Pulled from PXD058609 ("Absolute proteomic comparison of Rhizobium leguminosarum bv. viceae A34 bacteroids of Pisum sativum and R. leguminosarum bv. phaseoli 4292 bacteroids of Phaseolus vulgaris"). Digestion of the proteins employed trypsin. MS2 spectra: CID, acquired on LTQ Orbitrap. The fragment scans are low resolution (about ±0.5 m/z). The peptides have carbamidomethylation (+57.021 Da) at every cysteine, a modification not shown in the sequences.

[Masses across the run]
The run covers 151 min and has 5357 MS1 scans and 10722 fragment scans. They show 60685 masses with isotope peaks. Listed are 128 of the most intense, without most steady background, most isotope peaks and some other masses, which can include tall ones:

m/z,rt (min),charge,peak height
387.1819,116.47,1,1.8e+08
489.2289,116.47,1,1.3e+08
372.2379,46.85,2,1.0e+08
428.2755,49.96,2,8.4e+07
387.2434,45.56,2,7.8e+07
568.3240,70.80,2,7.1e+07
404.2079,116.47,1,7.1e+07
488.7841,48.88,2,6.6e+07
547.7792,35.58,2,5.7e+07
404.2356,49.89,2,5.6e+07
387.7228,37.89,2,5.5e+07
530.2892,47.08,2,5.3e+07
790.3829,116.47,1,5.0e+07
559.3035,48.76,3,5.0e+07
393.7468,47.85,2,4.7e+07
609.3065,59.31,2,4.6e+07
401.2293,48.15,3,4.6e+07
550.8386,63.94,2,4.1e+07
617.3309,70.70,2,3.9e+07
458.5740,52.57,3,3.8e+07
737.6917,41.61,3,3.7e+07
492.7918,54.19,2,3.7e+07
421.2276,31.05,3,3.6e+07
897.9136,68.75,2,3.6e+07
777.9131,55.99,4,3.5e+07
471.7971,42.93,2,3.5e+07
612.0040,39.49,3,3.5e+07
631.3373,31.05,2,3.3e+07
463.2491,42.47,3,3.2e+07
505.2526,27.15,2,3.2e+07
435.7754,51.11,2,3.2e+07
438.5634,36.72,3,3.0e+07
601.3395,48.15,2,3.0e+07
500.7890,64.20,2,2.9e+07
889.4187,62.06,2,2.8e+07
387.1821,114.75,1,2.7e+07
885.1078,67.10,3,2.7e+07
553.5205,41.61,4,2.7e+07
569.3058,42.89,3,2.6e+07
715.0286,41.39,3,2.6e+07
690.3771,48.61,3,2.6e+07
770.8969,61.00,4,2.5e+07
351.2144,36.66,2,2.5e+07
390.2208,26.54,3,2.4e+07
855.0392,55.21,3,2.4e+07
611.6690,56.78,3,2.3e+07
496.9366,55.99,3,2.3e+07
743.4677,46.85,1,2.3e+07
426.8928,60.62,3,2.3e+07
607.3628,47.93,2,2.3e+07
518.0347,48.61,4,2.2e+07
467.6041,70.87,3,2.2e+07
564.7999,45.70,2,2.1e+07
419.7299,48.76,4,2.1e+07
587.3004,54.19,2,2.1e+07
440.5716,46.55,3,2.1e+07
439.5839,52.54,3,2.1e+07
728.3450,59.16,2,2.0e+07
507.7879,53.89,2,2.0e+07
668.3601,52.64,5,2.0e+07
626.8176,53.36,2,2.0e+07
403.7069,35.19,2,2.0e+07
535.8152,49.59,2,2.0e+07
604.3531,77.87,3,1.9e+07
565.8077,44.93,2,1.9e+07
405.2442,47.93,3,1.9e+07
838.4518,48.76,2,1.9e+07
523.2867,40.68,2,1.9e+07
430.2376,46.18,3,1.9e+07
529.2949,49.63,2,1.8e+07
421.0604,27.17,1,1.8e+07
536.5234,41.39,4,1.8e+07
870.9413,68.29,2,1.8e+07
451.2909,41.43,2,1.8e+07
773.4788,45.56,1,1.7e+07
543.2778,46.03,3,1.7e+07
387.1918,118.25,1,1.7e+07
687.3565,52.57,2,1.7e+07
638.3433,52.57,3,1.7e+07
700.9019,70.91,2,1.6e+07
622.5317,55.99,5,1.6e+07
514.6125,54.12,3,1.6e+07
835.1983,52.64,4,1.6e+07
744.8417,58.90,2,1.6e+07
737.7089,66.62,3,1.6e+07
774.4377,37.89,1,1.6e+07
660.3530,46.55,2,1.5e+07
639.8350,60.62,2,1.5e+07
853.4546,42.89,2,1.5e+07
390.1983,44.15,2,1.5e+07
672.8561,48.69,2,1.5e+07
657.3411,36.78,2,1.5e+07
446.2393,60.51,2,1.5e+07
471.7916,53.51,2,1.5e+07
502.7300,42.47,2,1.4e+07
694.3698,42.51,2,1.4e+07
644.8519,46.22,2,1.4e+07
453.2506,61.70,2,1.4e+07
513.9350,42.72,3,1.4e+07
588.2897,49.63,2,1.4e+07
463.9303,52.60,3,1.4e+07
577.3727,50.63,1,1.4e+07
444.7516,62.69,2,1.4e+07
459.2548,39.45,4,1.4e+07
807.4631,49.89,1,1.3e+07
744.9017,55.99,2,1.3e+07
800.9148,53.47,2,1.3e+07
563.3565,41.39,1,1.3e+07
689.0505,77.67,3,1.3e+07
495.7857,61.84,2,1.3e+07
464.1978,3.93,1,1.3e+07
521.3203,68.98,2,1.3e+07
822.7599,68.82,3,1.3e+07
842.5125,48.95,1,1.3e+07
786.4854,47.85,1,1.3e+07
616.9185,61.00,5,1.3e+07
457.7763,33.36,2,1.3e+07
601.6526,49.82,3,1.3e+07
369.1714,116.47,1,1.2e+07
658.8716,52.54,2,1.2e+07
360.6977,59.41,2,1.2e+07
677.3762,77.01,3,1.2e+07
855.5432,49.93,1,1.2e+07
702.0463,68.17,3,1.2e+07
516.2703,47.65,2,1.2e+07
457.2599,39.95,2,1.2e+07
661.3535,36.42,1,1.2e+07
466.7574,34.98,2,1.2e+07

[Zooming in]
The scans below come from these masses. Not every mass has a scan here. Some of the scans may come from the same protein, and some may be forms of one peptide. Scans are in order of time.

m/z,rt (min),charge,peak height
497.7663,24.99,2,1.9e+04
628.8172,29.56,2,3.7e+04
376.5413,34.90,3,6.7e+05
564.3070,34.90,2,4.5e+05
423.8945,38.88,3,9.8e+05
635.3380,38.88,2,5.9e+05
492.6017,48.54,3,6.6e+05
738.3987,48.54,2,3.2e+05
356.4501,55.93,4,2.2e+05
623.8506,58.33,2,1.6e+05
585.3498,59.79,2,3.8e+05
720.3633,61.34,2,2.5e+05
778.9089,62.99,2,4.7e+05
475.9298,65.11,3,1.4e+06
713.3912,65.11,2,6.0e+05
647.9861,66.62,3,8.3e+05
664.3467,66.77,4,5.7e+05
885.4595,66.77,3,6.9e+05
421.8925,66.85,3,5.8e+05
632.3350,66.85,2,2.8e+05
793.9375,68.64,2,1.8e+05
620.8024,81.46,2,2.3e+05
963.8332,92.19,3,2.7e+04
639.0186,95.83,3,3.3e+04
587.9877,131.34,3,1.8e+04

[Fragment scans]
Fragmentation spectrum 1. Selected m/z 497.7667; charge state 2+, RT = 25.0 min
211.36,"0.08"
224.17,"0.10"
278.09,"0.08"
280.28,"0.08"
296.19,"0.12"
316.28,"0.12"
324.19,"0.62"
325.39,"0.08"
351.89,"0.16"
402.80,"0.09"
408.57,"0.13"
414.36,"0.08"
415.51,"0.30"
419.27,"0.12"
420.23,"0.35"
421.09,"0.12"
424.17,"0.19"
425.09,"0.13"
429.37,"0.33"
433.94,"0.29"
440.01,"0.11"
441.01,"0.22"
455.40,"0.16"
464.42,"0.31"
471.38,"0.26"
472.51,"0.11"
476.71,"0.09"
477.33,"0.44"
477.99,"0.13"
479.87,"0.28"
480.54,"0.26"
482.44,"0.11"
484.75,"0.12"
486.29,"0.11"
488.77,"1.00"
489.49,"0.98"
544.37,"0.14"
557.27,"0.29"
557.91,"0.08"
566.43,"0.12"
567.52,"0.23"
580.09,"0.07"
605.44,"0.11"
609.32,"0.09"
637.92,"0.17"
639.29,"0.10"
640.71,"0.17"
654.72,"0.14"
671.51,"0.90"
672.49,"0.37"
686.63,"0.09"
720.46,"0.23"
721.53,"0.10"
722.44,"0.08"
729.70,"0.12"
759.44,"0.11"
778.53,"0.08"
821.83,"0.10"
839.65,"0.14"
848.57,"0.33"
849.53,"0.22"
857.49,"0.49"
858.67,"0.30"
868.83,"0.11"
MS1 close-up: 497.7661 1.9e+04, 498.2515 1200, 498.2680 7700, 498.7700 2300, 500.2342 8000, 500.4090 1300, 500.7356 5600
Explained peaks: y(4) (429.37), y(5) +G (486.29), y(6) +A (557.27), y(7) +N (671.51), y(8) +W (857.49), b(2) +HW (324.19), b(5) +NAG (566.43), b(7) +PG (720.46), b(8) +K (848.57), b(3)-H2O (420.23), a(2) (296.19), prec-H2O²⁺ (488.77), b(3)-H2O M+1 (421.09), y(7) M+1 (672.49), b(7) M+1 (721.53), b(8) M+1 (849.53), y(8) M+1 (858.67)
Best hit: HWNAGPGKK (confident, 98%)
Source protein: Hydroxyacid dehydrogenase (A4U53_29325, A0A179BFI0)

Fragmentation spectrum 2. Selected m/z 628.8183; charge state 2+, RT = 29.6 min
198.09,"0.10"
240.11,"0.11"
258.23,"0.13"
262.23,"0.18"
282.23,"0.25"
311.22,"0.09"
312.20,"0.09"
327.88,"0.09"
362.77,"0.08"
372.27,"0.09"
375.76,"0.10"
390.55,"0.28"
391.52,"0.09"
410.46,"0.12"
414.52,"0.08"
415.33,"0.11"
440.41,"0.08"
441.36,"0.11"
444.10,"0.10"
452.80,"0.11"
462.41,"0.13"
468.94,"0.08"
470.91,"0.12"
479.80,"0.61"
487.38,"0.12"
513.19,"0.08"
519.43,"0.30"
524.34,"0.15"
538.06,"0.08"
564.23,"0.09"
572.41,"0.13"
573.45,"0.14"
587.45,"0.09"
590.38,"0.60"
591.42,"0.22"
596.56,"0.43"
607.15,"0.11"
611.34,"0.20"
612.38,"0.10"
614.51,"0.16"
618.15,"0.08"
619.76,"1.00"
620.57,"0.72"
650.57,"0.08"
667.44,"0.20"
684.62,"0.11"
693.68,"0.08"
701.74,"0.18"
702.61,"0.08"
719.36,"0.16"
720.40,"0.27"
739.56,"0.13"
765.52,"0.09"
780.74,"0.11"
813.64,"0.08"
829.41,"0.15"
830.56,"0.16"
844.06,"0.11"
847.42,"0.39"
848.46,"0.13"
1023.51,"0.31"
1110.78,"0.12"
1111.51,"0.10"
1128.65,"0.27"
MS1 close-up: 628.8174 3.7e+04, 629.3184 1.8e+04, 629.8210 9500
Explained peaks: y(3) +RSK (390.55), y(4) +E (519.43), y(5) +A (590.38), y(6) +E (719.36), y(7) +Q (847.42), b(3) +(pyro)-QVA (282.23), b(4) +Q (410.46), b(6) +QE (667.44), b(9) +AER (1023.51), y(3)-H2O (372.27), y(5)-H2O (572.41), y(10)-NH3 (1128.65), b(7)-H2O (720.40), y(10)²⁺ or y(5)-NH3 (573.45), prec-H2O²⁺ (619.76), y(3) M+1 (391.52), y(5) M+1 (591.42), y(7) M+1 (848.46)
Best hit: (pyro)-QVAQQEAERSK (confident, 99%)
Source protein: Prohibitin (PHAVU_005G009100g, V7BRY5, Phaseolus vulgaris)

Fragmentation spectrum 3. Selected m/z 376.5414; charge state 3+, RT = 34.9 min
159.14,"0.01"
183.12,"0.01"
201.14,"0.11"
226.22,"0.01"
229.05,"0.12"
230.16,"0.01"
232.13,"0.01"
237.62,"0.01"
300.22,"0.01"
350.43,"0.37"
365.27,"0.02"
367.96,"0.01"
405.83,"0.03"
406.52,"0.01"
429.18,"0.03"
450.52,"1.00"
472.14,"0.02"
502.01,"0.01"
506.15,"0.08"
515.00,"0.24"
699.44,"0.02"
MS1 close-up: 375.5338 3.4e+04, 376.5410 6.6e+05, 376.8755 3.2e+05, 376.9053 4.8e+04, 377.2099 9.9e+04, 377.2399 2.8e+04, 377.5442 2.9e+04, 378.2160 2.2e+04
Explained peaks: y(6) (699.44), y(6)²⁺ (350.43), y(8)²⁺ +AE (450.52), y(9)²⁺ +E (515.00), b(2) +VE (229.05), b(4) +AE (429.18), y(7)-H2O²⁺ (405.83), a(2) (201.14), y(9)-H2O²⁺ or y(9)-NH3²⁺ (506.15)
Best hit: VEAEPKLEGR (confident, 99%)
Source protein: Translation initiation factor IF-3 (infC, B5ZXR7)

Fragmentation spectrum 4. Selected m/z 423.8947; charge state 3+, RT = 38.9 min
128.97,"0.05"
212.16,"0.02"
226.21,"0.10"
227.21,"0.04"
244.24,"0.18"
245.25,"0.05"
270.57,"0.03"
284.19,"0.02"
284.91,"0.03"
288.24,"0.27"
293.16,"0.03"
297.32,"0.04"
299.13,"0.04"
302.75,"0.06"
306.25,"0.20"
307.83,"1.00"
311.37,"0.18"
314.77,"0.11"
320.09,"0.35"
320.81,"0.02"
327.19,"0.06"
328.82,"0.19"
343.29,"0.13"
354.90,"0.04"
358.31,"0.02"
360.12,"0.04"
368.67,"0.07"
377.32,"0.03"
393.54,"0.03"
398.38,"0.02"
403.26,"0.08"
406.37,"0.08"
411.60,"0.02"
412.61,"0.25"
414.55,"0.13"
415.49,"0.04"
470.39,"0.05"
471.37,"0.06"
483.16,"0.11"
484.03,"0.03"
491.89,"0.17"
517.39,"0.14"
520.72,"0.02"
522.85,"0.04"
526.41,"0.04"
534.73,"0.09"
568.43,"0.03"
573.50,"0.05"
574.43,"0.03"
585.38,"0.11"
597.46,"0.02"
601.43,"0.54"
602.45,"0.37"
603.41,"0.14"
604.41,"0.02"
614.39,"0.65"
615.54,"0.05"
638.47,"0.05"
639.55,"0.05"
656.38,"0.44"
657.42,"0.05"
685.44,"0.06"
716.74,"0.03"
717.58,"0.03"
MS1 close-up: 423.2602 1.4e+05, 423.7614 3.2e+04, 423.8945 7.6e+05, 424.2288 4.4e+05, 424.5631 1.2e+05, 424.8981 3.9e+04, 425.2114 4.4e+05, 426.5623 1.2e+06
Explained peaks: y(2) +LR (288.24), y(3) +D (403.26), y(4) +N (517.39), y(5) +P (614.39), y(5)²⁺ (307.83), y(6) +A (685.44), y(6)²⁺ (343.29), y(9)²⁺ +RLN (534.73), b(3) +SNR (358.31), b(4) +L (471.37), b(5) +N (585.38), b(5)²⁺ (293.16), b(6) +A (656.38), b(6)²⁺ (328.82), b(7)²⁺ +P (377.32), b(9)²⁺ +ND (491.89), y(5) M+1 (615.54), b(6) M+1 (657.42)
Best hit: SNRLNAPNDLR (confident, 99%)
Source protein: Omega amino acid--pyruvate aminotransferase (A4A59_30820, A0A154IC03)

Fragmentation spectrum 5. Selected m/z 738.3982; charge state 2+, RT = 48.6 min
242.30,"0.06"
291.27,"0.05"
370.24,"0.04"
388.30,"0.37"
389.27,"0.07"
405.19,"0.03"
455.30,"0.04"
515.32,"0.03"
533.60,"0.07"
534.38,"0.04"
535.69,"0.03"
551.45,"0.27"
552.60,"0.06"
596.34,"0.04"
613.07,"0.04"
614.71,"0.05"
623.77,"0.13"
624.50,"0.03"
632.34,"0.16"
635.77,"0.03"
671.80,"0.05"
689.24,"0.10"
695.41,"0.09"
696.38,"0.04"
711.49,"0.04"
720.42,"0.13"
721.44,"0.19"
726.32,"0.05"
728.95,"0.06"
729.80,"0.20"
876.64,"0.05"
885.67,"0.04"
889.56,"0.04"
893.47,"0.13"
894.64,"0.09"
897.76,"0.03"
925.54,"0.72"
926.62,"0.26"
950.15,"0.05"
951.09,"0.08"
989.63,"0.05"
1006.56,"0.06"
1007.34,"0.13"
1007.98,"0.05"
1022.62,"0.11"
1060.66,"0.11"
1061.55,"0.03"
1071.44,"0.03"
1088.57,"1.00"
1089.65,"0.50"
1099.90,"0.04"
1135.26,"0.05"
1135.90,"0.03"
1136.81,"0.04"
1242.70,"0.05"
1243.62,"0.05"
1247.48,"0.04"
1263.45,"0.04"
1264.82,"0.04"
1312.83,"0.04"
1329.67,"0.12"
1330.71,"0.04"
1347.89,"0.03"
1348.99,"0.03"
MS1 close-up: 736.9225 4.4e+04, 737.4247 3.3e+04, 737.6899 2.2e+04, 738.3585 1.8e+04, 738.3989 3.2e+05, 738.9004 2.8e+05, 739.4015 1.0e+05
Explained peaks: y(3) +GSK (291.27), y(4) +P (388.30), y(5) +Y (551.45), y(8) +RGE (893.47), y(9) +E (1022.62), y(11)²⁺ +QL (632.34), y(12)²⁺ +L (689.24), b(8) (925.54), b(9) +Y (1088.57), b(11) +PG (1242.70), b(12) +S (1329.67), y(7)-NH3 (720.42), b(6)-H2O (721.44), a(6) (711.49), a(9) (1060.66), y(4) M+1 (389.27), y(5) M+1 (552.60), y(8) M+1 (894.64), b(8) M+1 (926.62), b(9) M+1 (1089.65), b(11) M+1 (1243.62), b(12) M+1 (1330.71)
Best hit: VLQLERGEYPGSK (confident, 99%)
Source protein: Protein FixC (GGE66_006461, A0A7X0DYK0)

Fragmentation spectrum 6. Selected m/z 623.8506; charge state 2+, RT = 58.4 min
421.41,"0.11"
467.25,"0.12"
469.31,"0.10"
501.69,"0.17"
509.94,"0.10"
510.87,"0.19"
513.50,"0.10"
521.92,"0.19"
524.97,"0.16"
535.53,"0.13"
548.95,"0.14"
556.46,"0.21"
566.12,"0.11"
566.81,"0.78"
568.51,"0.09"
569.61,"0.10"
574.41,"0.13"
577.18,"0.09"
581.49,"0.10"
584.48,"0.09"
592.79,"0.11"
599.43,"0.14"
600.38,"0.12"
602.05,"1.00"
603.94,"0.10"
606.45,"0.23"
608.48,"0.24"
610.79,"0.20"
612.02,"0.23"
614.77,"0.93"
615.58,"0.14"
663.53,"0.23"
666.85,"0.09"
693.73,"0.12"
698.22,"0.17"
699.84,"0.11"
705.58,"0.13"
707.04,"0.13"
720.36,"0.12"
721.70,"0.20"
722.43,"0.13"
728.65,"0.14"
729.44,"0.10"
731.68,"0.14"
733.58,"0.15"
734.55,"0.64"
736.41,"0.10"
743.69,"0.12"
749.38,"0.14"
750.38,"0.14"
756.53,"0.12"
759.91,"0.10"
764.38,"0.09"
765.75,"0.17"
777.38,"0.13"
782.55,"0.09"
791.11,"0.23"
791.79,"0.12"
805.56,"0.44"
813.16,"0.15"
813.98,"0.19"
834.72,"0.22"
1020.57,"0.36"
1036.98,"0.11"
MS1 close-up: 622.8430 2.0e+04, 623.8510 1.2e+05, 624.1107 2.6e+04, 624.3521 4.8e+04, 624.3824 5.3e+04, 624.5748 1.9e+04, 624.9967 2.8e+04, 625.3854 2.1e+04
Explained peaks: y(3) +FVR (421.41), y(4) +N (535.53), y(5) +Q (663.53), y(6) +A (734.55), y(7) +A (805.56), y(9) +SQ (1020.57), b(5) (513.50), b(6) +A (584.48), prec-H2O²⁺ (614.77)
Best hit: LLSQAAQNFVR (confident, 98%)
Source protein: Protein FixC (GGE66_006461, A0A7X0DYK0)

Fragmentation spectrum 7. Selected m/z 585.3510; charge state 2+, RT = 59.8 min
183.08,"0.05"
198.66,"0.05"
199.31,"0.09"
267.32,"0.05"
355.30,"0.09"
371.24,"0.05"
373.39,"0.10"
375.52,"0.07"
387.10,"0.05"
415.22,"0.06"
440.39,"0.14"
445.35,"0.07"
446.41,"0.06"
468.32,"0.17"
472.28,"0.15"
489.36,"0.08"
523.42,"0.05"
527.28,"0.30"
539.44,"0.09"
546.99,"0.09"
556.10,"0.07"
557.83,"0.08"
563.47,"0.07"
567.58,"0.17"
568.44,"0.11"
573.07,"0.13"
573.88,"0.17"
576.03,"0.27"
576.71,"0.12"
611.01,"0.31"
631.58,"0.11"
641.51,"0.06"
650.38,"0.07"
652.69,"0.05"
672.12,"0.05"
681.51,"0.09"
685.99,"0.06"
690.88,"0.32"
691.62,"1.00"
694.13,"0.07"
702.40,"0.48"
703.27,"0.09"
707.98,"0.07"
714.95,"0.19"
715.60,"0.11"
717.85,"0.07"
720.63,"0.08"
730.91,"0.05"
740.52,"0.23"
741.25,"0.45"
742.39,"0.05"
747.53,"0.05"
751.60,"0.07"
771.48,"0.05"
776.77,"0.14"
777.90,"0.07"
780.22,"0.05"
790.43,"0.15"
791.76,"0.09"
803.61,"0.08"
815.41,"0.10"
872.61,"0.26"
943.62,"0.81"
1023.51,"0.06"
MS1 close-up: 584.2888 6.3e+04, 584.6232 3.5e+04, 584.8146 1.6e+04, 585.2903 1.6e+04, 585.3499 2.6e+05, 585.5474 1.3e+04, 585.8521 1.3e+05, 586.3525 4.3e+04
Explained peaks: y(6) (631.58), y(7) +A (702.40), y(8) +I (815.41), y(9) +G (872.61), y(10) +A (943.62), y(10)²⁺ (472.28), b(4) (355.30), b(5) +I (468.32), b(6) +A (539.44), b(11) (1023.51), a(2) (199.31), a(5) (440.39), prec-H2O²⁺ (576.71), y(7) M+1 (703.27)
Best hit: LIAGIANAAIDK (confident, 99%)
Source protein: PspA/IM30 family protein (A4A59_26420, A0A154IEE6)

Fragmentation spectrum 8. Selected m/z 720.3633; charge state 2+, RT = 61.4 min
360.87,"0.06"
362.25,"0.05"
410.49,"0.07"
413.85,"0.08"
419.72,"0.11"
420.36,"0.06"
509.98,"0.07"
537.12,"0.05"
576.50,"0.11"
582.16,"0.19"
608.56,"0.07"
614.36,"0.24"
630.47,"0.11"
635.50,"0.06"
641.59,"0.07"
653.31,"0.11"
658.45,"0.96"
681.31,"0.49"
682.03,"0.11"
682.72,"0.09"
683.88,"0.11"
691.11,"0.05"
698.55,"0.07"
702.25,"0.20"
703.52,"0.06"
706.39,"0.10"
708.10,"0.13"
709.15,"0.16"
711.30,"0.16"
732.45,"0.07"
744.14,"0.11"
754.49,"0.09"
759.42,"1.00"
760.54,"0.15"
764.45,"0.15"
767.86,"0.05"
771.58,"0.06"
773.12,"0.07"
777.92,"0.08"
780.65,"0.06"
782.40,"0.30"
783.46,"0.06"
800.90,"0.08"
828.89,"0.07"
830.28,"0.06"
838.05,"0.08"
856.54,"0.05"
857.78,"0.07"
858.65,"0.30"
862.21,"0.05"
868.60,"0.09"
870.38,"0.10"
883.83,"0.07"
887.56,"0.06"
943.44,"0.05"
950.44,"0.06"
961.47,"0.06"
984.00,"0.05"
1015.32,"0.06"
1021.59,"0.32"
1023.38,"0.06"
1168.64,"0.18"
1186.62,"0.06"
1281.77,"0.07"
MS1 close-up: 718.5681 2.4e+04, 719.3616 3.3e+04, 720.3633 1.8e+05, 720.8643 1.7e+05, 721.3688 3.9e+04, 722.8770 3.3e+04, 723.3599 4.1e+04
Explained peaks: y(5) (658.45), y(6) +T (759.42), y(7) +V (858.65), y(8) +Y (1021.59), y(9) +F (1168.64), y(10) +I (1281.77), b(5) (582.16), b(6) +V (681.31), b(7) +T (782.40), b(7)-H2O (764.45), a(7) (754.49), prec-H2O²⁺ (711.30), y(6) M+1 (760.54), b(7) M+1 (783.46)
Best hit: SAIFYVTPEQER (confident, 99%)
Source protein: Peptide methionine sulfoxide reductase MsrA (msrA, A0A179BPV2)

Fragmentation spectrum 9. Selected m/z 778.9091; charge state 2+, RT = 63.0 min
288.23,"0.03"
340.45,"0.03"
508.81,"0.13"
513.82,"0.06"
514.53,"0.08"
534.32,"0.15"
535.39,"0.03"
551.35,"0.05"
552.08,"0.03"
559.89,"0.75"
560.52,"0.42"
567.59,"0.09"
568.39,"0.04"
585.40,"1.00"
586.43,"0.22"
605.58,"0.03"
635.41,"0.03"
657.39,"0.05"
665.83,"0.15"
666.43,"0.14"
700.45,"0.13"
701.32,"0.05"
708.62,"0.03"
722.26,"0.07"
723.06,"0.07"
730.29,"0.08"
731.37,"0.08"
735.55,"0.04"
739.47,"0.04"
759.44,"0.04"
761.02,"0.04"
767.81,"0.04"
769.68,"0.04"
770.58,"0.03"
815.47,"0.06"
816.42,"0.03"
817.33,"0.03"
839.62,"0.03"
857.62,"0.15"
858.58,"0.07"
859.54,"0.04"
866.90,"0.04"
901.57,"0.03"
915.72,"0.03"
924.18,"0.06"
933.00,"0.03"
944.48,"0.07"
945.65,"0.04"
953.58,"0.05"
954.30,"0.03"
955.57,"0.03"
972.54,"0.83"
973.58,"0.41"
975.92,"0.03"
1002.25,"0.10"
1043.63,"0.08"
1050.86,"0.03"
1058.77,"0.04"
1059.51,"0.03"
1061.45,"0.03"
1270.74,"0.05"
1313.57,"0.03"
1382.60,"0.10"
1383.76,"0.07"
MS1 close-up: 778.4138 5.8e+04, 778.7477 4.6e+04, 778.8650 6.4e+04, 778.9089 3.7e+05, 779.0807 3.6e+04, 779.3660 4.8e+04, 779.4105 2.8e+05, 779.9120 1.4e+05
Explained peaks: y(4) (514.53), y(5) +A (585.40), y(6) +D (700.45), y(7) +D (815.47), y(9)²⁺ +FR (559.89), y(11)²⁺ +PD (665.83), b(5) (586.43), b(7) +RD (857.62), b(8) +D (972.54), b(9) +A (1043.63), b(12) +PLE (1382.60), y(8)-H2O (953.58), b(7)-H2O (839.62), b(8)-NH3 (955.57), y(6) M+1 (701.32), y(7) M+1 (816.42), b(7) M+1 (858.58), b(8) M+1 (973.58), b(12) M+1 (1383.76)
Best hit: ILPDFRDDAPLER (leaning, 70%); IIPDFRDDAPLER (doubtful, 30%)
The sequence fits with Ile and with Leu.
Source protein: Protein FixC (GGE66_006461, A0A7X0DYK0)

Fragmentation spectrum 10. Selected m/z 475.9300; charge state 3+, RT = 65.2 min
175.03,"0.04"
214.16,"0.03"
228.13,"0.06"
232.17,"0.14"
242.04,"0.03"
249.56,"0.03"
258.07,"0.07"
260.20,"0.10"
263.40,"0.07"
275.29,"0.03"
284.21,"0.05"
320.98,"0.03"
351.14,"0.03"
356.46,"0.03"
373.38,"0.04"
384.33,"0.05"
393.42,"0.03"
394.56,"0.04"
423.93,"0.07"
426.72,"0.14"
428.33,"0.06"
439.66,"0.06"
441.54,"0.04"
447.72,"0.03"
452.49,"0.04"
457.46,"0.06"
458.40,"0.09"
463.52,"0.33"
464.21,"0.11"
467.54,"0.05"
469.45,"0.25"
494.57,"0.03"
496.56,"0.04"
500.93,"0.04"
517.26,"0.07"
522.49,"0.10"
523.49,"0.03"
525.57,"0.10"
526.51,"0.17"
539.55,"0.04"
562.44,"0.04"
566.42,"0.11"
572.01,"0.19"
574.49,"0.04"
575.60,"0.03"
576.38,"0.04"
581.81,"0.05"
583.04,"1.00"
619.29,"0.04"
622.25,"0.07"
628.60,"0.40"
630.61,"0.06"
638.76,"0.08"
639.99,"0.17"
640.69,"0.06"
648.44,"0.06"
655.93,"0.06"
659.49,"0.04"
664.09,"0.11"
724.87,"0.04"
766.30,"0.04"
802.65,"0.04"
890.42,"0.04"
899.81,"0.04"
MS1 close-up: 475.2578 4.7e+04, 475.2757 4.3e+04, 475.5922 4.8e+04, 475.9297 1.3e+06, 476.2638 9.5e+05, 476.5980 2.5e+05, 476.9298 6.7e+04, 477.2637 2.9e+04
Explained peaks: y(11)²⁺ (522.49), y(12)²⁺ +V (572.01), y(14)²⁺ +AI (664.09), b(3) +VAI (284.21)
Best hit: VAIVGMGGLGHMGVK (fairly confident, 95%)
Source protein: Hydroxyacid dehydrogenase (A4U53_29325, A0A179BFI0)

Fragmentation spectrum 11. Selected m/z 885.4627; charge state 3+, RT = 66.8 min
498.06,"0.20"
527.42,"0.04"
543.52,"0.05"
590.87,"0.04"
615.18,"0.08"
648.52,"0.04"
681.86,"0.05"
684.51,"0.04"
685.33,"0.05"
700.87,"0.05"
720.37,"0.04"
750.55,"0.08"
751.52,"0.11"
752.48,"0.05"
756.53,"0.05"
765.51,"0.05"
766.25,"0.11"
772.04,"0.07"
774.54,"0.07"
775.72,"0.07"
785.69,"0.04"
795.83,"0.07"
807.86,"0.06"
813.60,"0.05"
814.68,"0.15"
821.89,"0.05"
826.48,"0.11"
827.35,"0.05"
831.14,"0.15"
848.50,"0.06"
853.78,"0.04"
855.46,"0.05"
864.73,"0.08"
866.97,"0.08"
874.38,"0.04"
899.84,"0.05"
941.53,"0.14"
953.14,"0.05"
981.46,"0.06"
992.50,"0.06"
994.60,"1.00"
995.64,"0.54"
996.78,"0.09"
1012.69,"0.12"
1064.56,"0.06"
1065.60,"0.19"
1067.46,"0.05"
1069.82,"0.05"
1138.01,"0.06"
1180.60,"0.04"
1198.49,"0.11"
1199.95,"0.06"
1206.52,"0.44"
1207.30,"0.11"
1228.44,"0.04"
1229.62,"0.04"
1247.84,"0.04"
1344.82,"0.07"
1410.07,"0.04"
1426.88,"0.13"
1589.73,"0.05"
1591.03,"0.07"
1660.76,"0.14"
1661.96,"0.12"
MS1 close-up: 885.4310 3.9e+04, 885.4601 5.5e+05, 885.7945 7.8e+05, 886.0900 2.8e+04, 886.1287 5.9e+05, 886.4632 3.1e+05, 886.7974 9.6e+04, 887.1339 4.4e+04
Explained peaks: y(7) (826.48), y(9) +PA (994.60), y(10) +A (1065.60), b(6) (684.51), b(8) +EQ (941.53), b(9) +A (1012.69), b(11) +GE (1198.49), b(13) +LD (1426.88), b(14) +Y (1589.73), b(15) +A (1660.76), b(15)²⁺ (831.14), b(22)²⁺ (1206.52), b(11)-H2O (1180.60), y(9)²⁺ or b(9)-H2O²⁺ (498.06), y(7) M+1 (827.35), y(9) M+1 (995.64)
Best hit: ITEAIREQAGELDYAPAFQLGHPK (confident, 99%)
Source protein: Omega amino acid--pyruvate aminotransferase (A4A59_30820, A0A154IC03)

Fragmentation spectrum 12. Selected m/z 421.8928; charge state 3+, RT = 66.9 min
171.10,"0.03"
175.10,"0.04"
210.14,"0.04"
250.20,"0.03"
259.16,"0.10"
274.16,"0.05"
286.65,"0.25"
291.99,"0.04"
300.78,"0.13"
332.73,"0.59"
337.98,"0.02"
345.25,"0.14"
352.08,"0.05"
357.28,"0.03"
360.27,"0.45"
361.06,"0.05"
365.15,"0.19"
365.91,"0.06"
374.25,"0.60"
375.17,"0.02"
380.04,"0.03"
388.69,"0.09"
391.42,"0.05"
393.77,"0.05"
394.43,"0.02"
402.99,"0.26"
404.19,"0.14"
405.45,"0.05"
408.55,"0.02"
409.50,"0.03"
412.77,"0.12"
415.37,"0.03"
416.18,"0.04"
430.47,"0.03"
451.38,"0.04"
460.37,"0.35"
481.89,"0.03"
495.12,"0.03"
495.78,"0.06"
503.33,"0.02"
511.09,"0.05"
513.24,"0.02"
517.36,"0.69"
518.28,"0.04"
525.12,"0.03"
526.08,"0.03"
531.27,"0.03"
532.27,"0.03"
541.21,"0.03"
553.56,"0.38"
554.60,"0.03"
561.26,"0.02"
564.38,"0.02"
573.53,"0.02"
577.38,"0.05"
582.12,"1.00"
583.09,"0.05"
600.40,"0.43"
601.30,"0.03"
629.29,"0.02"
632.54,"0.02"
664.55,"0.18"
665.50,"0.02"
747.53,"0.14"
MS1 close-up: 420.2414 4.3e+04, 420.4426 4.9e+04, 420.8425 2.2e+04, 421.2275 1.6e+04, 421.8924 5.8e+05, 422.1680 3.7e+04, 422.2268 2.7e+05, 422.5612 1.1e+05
Explained peaks: y(1) +R (175.10), y(3) +AV (345.25), y(4) +D (460.37), y(5) +G (517.36), y(5)²⁺ (259.16), y(6) +F (664.55), y(6)²⁺ (332.73), b(5) (600.40), b(5)²⁺ (300.78), b(6) +F (747.53), b(6)²⁺ (374.25), b(7)²⁺ +G (402.99), b(6)-H2O²⁺ (365.15), y(5) M+1 (518.28), b(5) M+1 (601.30), y(6) M+1 (665.50)
Best hit: SRWGLFGDAVR (confident, 99%)
Source protein: Protein FixC (GGE66_006461, A0A7X0DYK0)

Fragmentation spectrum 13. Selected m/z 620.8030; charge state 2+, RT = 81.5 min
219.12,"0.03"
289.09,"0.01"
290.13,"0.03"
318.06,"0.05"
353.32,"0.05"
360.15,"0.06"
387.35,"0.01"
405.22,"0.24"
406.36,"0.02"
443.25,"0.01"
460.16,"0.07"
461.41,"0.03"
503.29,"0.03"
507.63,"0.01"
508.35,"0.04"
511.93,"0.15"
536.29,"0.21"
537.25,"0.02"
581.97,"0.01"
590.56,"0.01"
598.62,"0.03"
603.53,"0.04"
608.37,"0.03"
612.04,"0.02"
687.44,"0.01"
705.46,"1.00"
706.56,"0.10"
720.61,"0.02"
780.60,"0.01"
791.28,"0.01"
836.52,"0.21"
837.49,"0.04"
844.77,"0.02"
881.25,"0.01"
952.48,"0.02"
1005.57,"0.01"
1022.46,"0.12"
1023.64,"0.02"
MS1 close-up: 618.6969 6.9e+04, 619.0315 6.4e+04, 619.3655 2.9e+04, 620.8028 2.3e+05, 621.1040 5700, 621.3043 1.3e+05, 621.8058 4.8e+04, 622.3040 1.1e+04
Explained peaks: y(3) +ANR (360.15), y(4) +T (461.41), y(5) +F (608.37), y(6) +P (705.46), y(6)²⁺ (353.32), y(7) +M (836.52), y(8) +W (1022.46), y(8)²⁺ (511.93), b(2) +AF (219.12), b(3) +W (405.22), b(4) +M (536.29), b(8) (952.48), y(6)-H2O (687.44), a(4) (508.35), b(3) M+1 (406.36), b(4) M+1 (537.25), y(6) M+1 (706.56), y(7) M+1 (837.49), y(8) M+1 (1023.64)
Best hit: AFWMPFTANR (confident, 99%)
Source protein: Omega amino acid--pyruvate aminotransferase (A4A59_30820, A0A154IC03)

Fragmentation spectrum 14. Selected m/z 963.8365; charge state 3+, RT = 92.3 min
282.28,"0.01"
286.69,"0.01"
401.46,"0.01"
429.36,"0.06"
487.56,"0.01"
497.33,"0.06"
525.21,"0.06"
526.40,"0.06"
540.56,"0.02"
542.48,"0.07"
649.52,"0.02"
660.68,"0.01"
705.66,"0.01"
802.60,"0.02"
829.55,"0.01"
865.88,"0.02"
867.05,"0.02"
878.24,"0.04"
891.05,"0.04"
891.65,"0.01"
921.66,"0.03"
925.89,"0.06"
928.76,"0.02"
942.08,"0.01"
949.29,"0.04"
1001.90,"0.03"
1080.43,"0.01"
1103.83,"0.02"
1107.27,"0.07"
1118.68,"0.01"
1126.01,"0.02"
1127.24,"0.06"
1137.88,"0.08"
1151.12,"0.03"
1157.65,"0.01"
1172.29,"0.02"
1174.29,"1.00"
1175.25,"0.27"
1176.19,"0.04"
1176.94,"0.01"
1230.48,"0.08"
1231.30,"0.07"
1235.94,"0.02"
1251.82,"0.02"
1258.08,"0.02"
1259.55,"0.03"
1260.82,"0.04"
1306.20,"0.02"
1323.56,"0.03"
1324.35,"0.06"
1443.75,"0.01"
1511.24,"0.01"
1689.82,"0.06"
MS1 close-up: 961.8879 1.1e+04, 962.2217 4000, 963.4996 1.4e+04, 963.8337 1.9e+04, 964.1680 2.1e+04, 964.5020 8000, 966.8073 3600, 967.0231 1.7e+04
Explained peaks: none made
Best hit: no reliable match

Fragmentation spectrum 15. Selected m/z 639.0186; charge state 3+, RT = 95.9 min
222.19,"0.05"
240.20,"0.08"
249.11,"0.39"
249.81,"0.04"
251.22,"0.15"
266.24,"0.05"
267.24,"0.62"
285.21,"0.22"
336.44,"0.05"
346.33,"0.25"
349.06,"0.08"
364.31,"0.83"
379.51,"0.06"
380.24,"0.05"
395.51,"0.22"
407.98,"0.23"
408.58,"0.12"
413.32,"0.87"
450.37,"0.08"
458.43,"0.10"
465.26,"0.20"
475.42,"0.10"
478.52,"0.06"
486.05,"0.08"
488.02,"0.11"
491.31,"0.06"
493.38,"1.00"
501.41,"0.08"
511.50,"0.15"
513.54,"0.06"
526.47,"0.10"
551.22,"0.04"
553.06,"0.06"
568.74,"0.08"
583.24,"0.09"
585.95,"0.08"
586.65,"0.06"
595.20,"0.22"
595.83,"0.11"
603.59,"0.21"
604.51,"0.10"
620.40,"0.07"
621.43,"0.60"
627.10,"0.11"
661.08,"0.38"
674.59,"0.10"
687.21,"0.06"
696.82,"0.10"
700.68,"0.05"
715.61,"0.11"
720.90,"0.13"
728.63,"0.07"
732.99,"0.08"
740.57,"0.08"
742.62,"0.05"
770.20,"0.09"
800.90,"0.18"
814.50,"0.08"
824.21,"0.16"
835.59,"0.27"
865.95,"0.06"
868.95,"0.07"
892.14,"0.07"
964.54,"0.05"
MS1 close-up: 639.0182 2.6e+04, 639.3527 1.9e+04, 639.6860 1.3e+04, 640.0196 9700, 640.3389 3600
Explained peaks: none made
Best hit: no peptide assigned

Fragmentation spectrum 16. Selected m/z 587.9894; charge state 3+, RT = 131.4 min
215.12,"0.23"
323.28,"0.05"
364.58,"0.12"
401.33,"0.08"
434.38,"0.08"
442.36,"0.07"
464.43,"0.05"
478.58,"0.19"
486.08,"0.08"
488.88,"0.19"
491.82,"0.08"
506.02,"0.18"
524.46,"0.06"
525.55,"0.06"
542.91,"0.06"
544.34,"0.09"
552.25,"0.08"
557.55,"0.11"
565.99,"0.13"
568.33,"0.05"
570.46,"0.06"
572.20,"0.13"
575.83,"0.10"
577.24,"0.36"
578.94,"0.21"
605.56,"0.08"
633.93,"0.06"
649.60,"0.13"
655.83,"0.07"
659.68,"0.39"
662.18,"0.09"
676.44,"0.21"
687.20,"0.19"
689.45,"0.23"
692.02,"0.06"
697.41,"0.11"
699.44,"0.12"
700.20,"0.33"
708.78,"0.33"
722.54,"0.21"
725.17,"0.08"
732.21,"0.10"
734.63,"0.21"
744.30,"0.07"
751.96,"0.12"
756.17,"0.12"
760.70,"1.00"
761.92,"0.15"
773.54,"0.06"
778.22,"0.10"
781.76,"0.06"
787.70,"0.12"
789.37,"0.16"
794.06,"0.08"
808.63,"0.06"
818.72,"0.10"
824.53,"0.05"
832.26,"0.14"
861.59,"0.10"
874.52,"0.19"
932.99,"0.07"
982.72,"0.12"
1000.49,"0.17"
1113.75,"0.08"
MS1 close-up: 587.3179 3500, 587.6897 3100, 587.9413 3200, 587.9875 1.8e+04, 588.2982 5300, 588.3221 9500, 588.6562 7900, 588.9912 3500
Explained peaks: y(4) (434.38), y(8) (861.59), y(13)²⁺ (659.68), y(15)²⁺ +AM (760.70), b(7) (572.20), b(8) +D (687.20), b(11) +ITV (1000.49), b(12) +L (1113.75), b(12)²⁺ (557.55), b(15)²⁺ +SQS (708.78), b(17)²⁺ +LS (808.63), y(7)-H2O (744.30), y(15)-H2O²⁺ (751.96), b(10)-H2O²⁺ (442.36), b(11)-H2O²⁺ (491.82), b(14)-H2O²⁺ (655.83), b(15)-H2O²⁺ (699.44), y(5)-H2O or a(7) (544.34)
Best hit: LGAAMGADITVLSQSLSK (leaning, 70%); IGAAMGADITVLSQSLSK (doubtful, 30%)
The sequence fits with Ile and with Leu.
Source protein: Hydroxyacid dehydrogenase (A4U53_29325, A0A179BFI0)

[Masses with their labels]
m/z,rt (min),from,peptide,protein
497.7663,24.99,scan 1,HWNAGPGKK,Hydroxyacid dehydrogenase (A0A179BFI0)
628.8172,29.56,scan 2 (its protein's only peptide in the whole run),(pyro)-QVAQQEAERSK,Prohibitin (V7BRY5) (rests on one peptide)
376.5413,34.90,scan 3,VEAEPKLEGR,infC
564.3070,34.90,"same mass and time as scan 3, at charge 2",VEAEPKLEGR,infC
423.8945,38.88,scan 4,SNRLNAPNDLR,Omega amino acid--pyruvate aminotransferase (A0A154IC03)
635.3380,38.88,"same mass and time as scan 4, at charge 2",SNRLNAPNDLR,Omega amino acid--pyruvate aminotransferase (A0A154IC03)
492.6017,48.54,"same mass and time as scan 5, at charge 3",VLQLERGEYPGSK,Protein FixC (A0A7X0DYK0)
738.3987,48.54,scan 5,VLQLERGEYPGSK,Protein FixC (A0A7X0DYK0)
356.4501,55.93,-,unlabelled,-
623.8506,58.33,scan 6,LLSQAAQNFVR,Protein FixC (A0A7X0DYK0)
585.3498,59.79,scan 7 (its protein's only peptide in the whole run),LIAGIANAAIDK,PspA/IM30 family protein (A0A154IEE6) (rests on one peptide)
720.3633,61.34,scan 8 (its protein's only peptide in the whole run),SAIFYVTPEQER,msrA (rests on one peptide)
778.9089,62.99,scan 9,ILPDFRDDAPLER (I or L uncertain),Protein FixC (A0A7X0DYK0)
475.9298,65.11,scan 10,VAIVGMGGLGHMGVK,Hydroxyacid dehydrogenase (A0A179BFI0)
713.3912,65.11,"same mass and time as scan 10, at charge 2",VAIVGMGGLGHMGVK,Hydroxyacid dehydrogenase (A0A179BFI0)
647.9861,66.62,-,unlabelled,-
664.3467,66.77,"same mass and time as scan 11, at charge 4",ITEAIREQAGELDYAPAFQLGHPK,Omega amino acid--pyruvate aminotransferase (A0A154IC03)
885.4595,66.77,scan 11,ITEAIREQAGELDYAPAFQLGHPK,Omega amino acid--pyruvate aminotransferase (A0A154IC03)
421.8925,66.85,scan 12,SRWGLFGDAVR,Protein FixC (A0A7X0DYK0)
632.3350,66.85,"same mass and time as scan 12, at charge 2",SRWGLFGDAVR,Protein FixC (A0A7X0DYK0)
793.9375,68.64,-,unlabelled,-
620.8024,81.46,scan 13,AFWMPFTANR,Omega amino acid--pyruvate aminotransferase (A0A154IC03)
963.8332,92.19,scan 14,unlabelled,-
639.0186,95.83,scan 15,unlabelled,-
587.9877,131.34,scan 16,LGAAMGADITVLSQSLSK (I or L uncertain),Hydroxyacid dehydrogenase (A0A179BFI0)

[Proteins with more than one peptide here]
- Scans 1, 10 and 16: 3 peptides of Hydroxyacid dehydrogenase (A4U53_29325, A0A179BFI0). These scans cover residues 169-210 of its 348 residues.
- Scans 4, 11 and 13: 3 peptides of Omega amino acid--pyruvate aminotransferase (A4A59_30820, A0A154IC03). These scans cover residues 2-22 and 66-89 of its 441 residues.
- Scans 5, 6, 9 and 12: 4 peptides of Protein FixC (GGE66_006461, A0A7X0DYK0). These scans cover residues 31-43, 58-70, 387-397 and 419-429 of its 435 residues.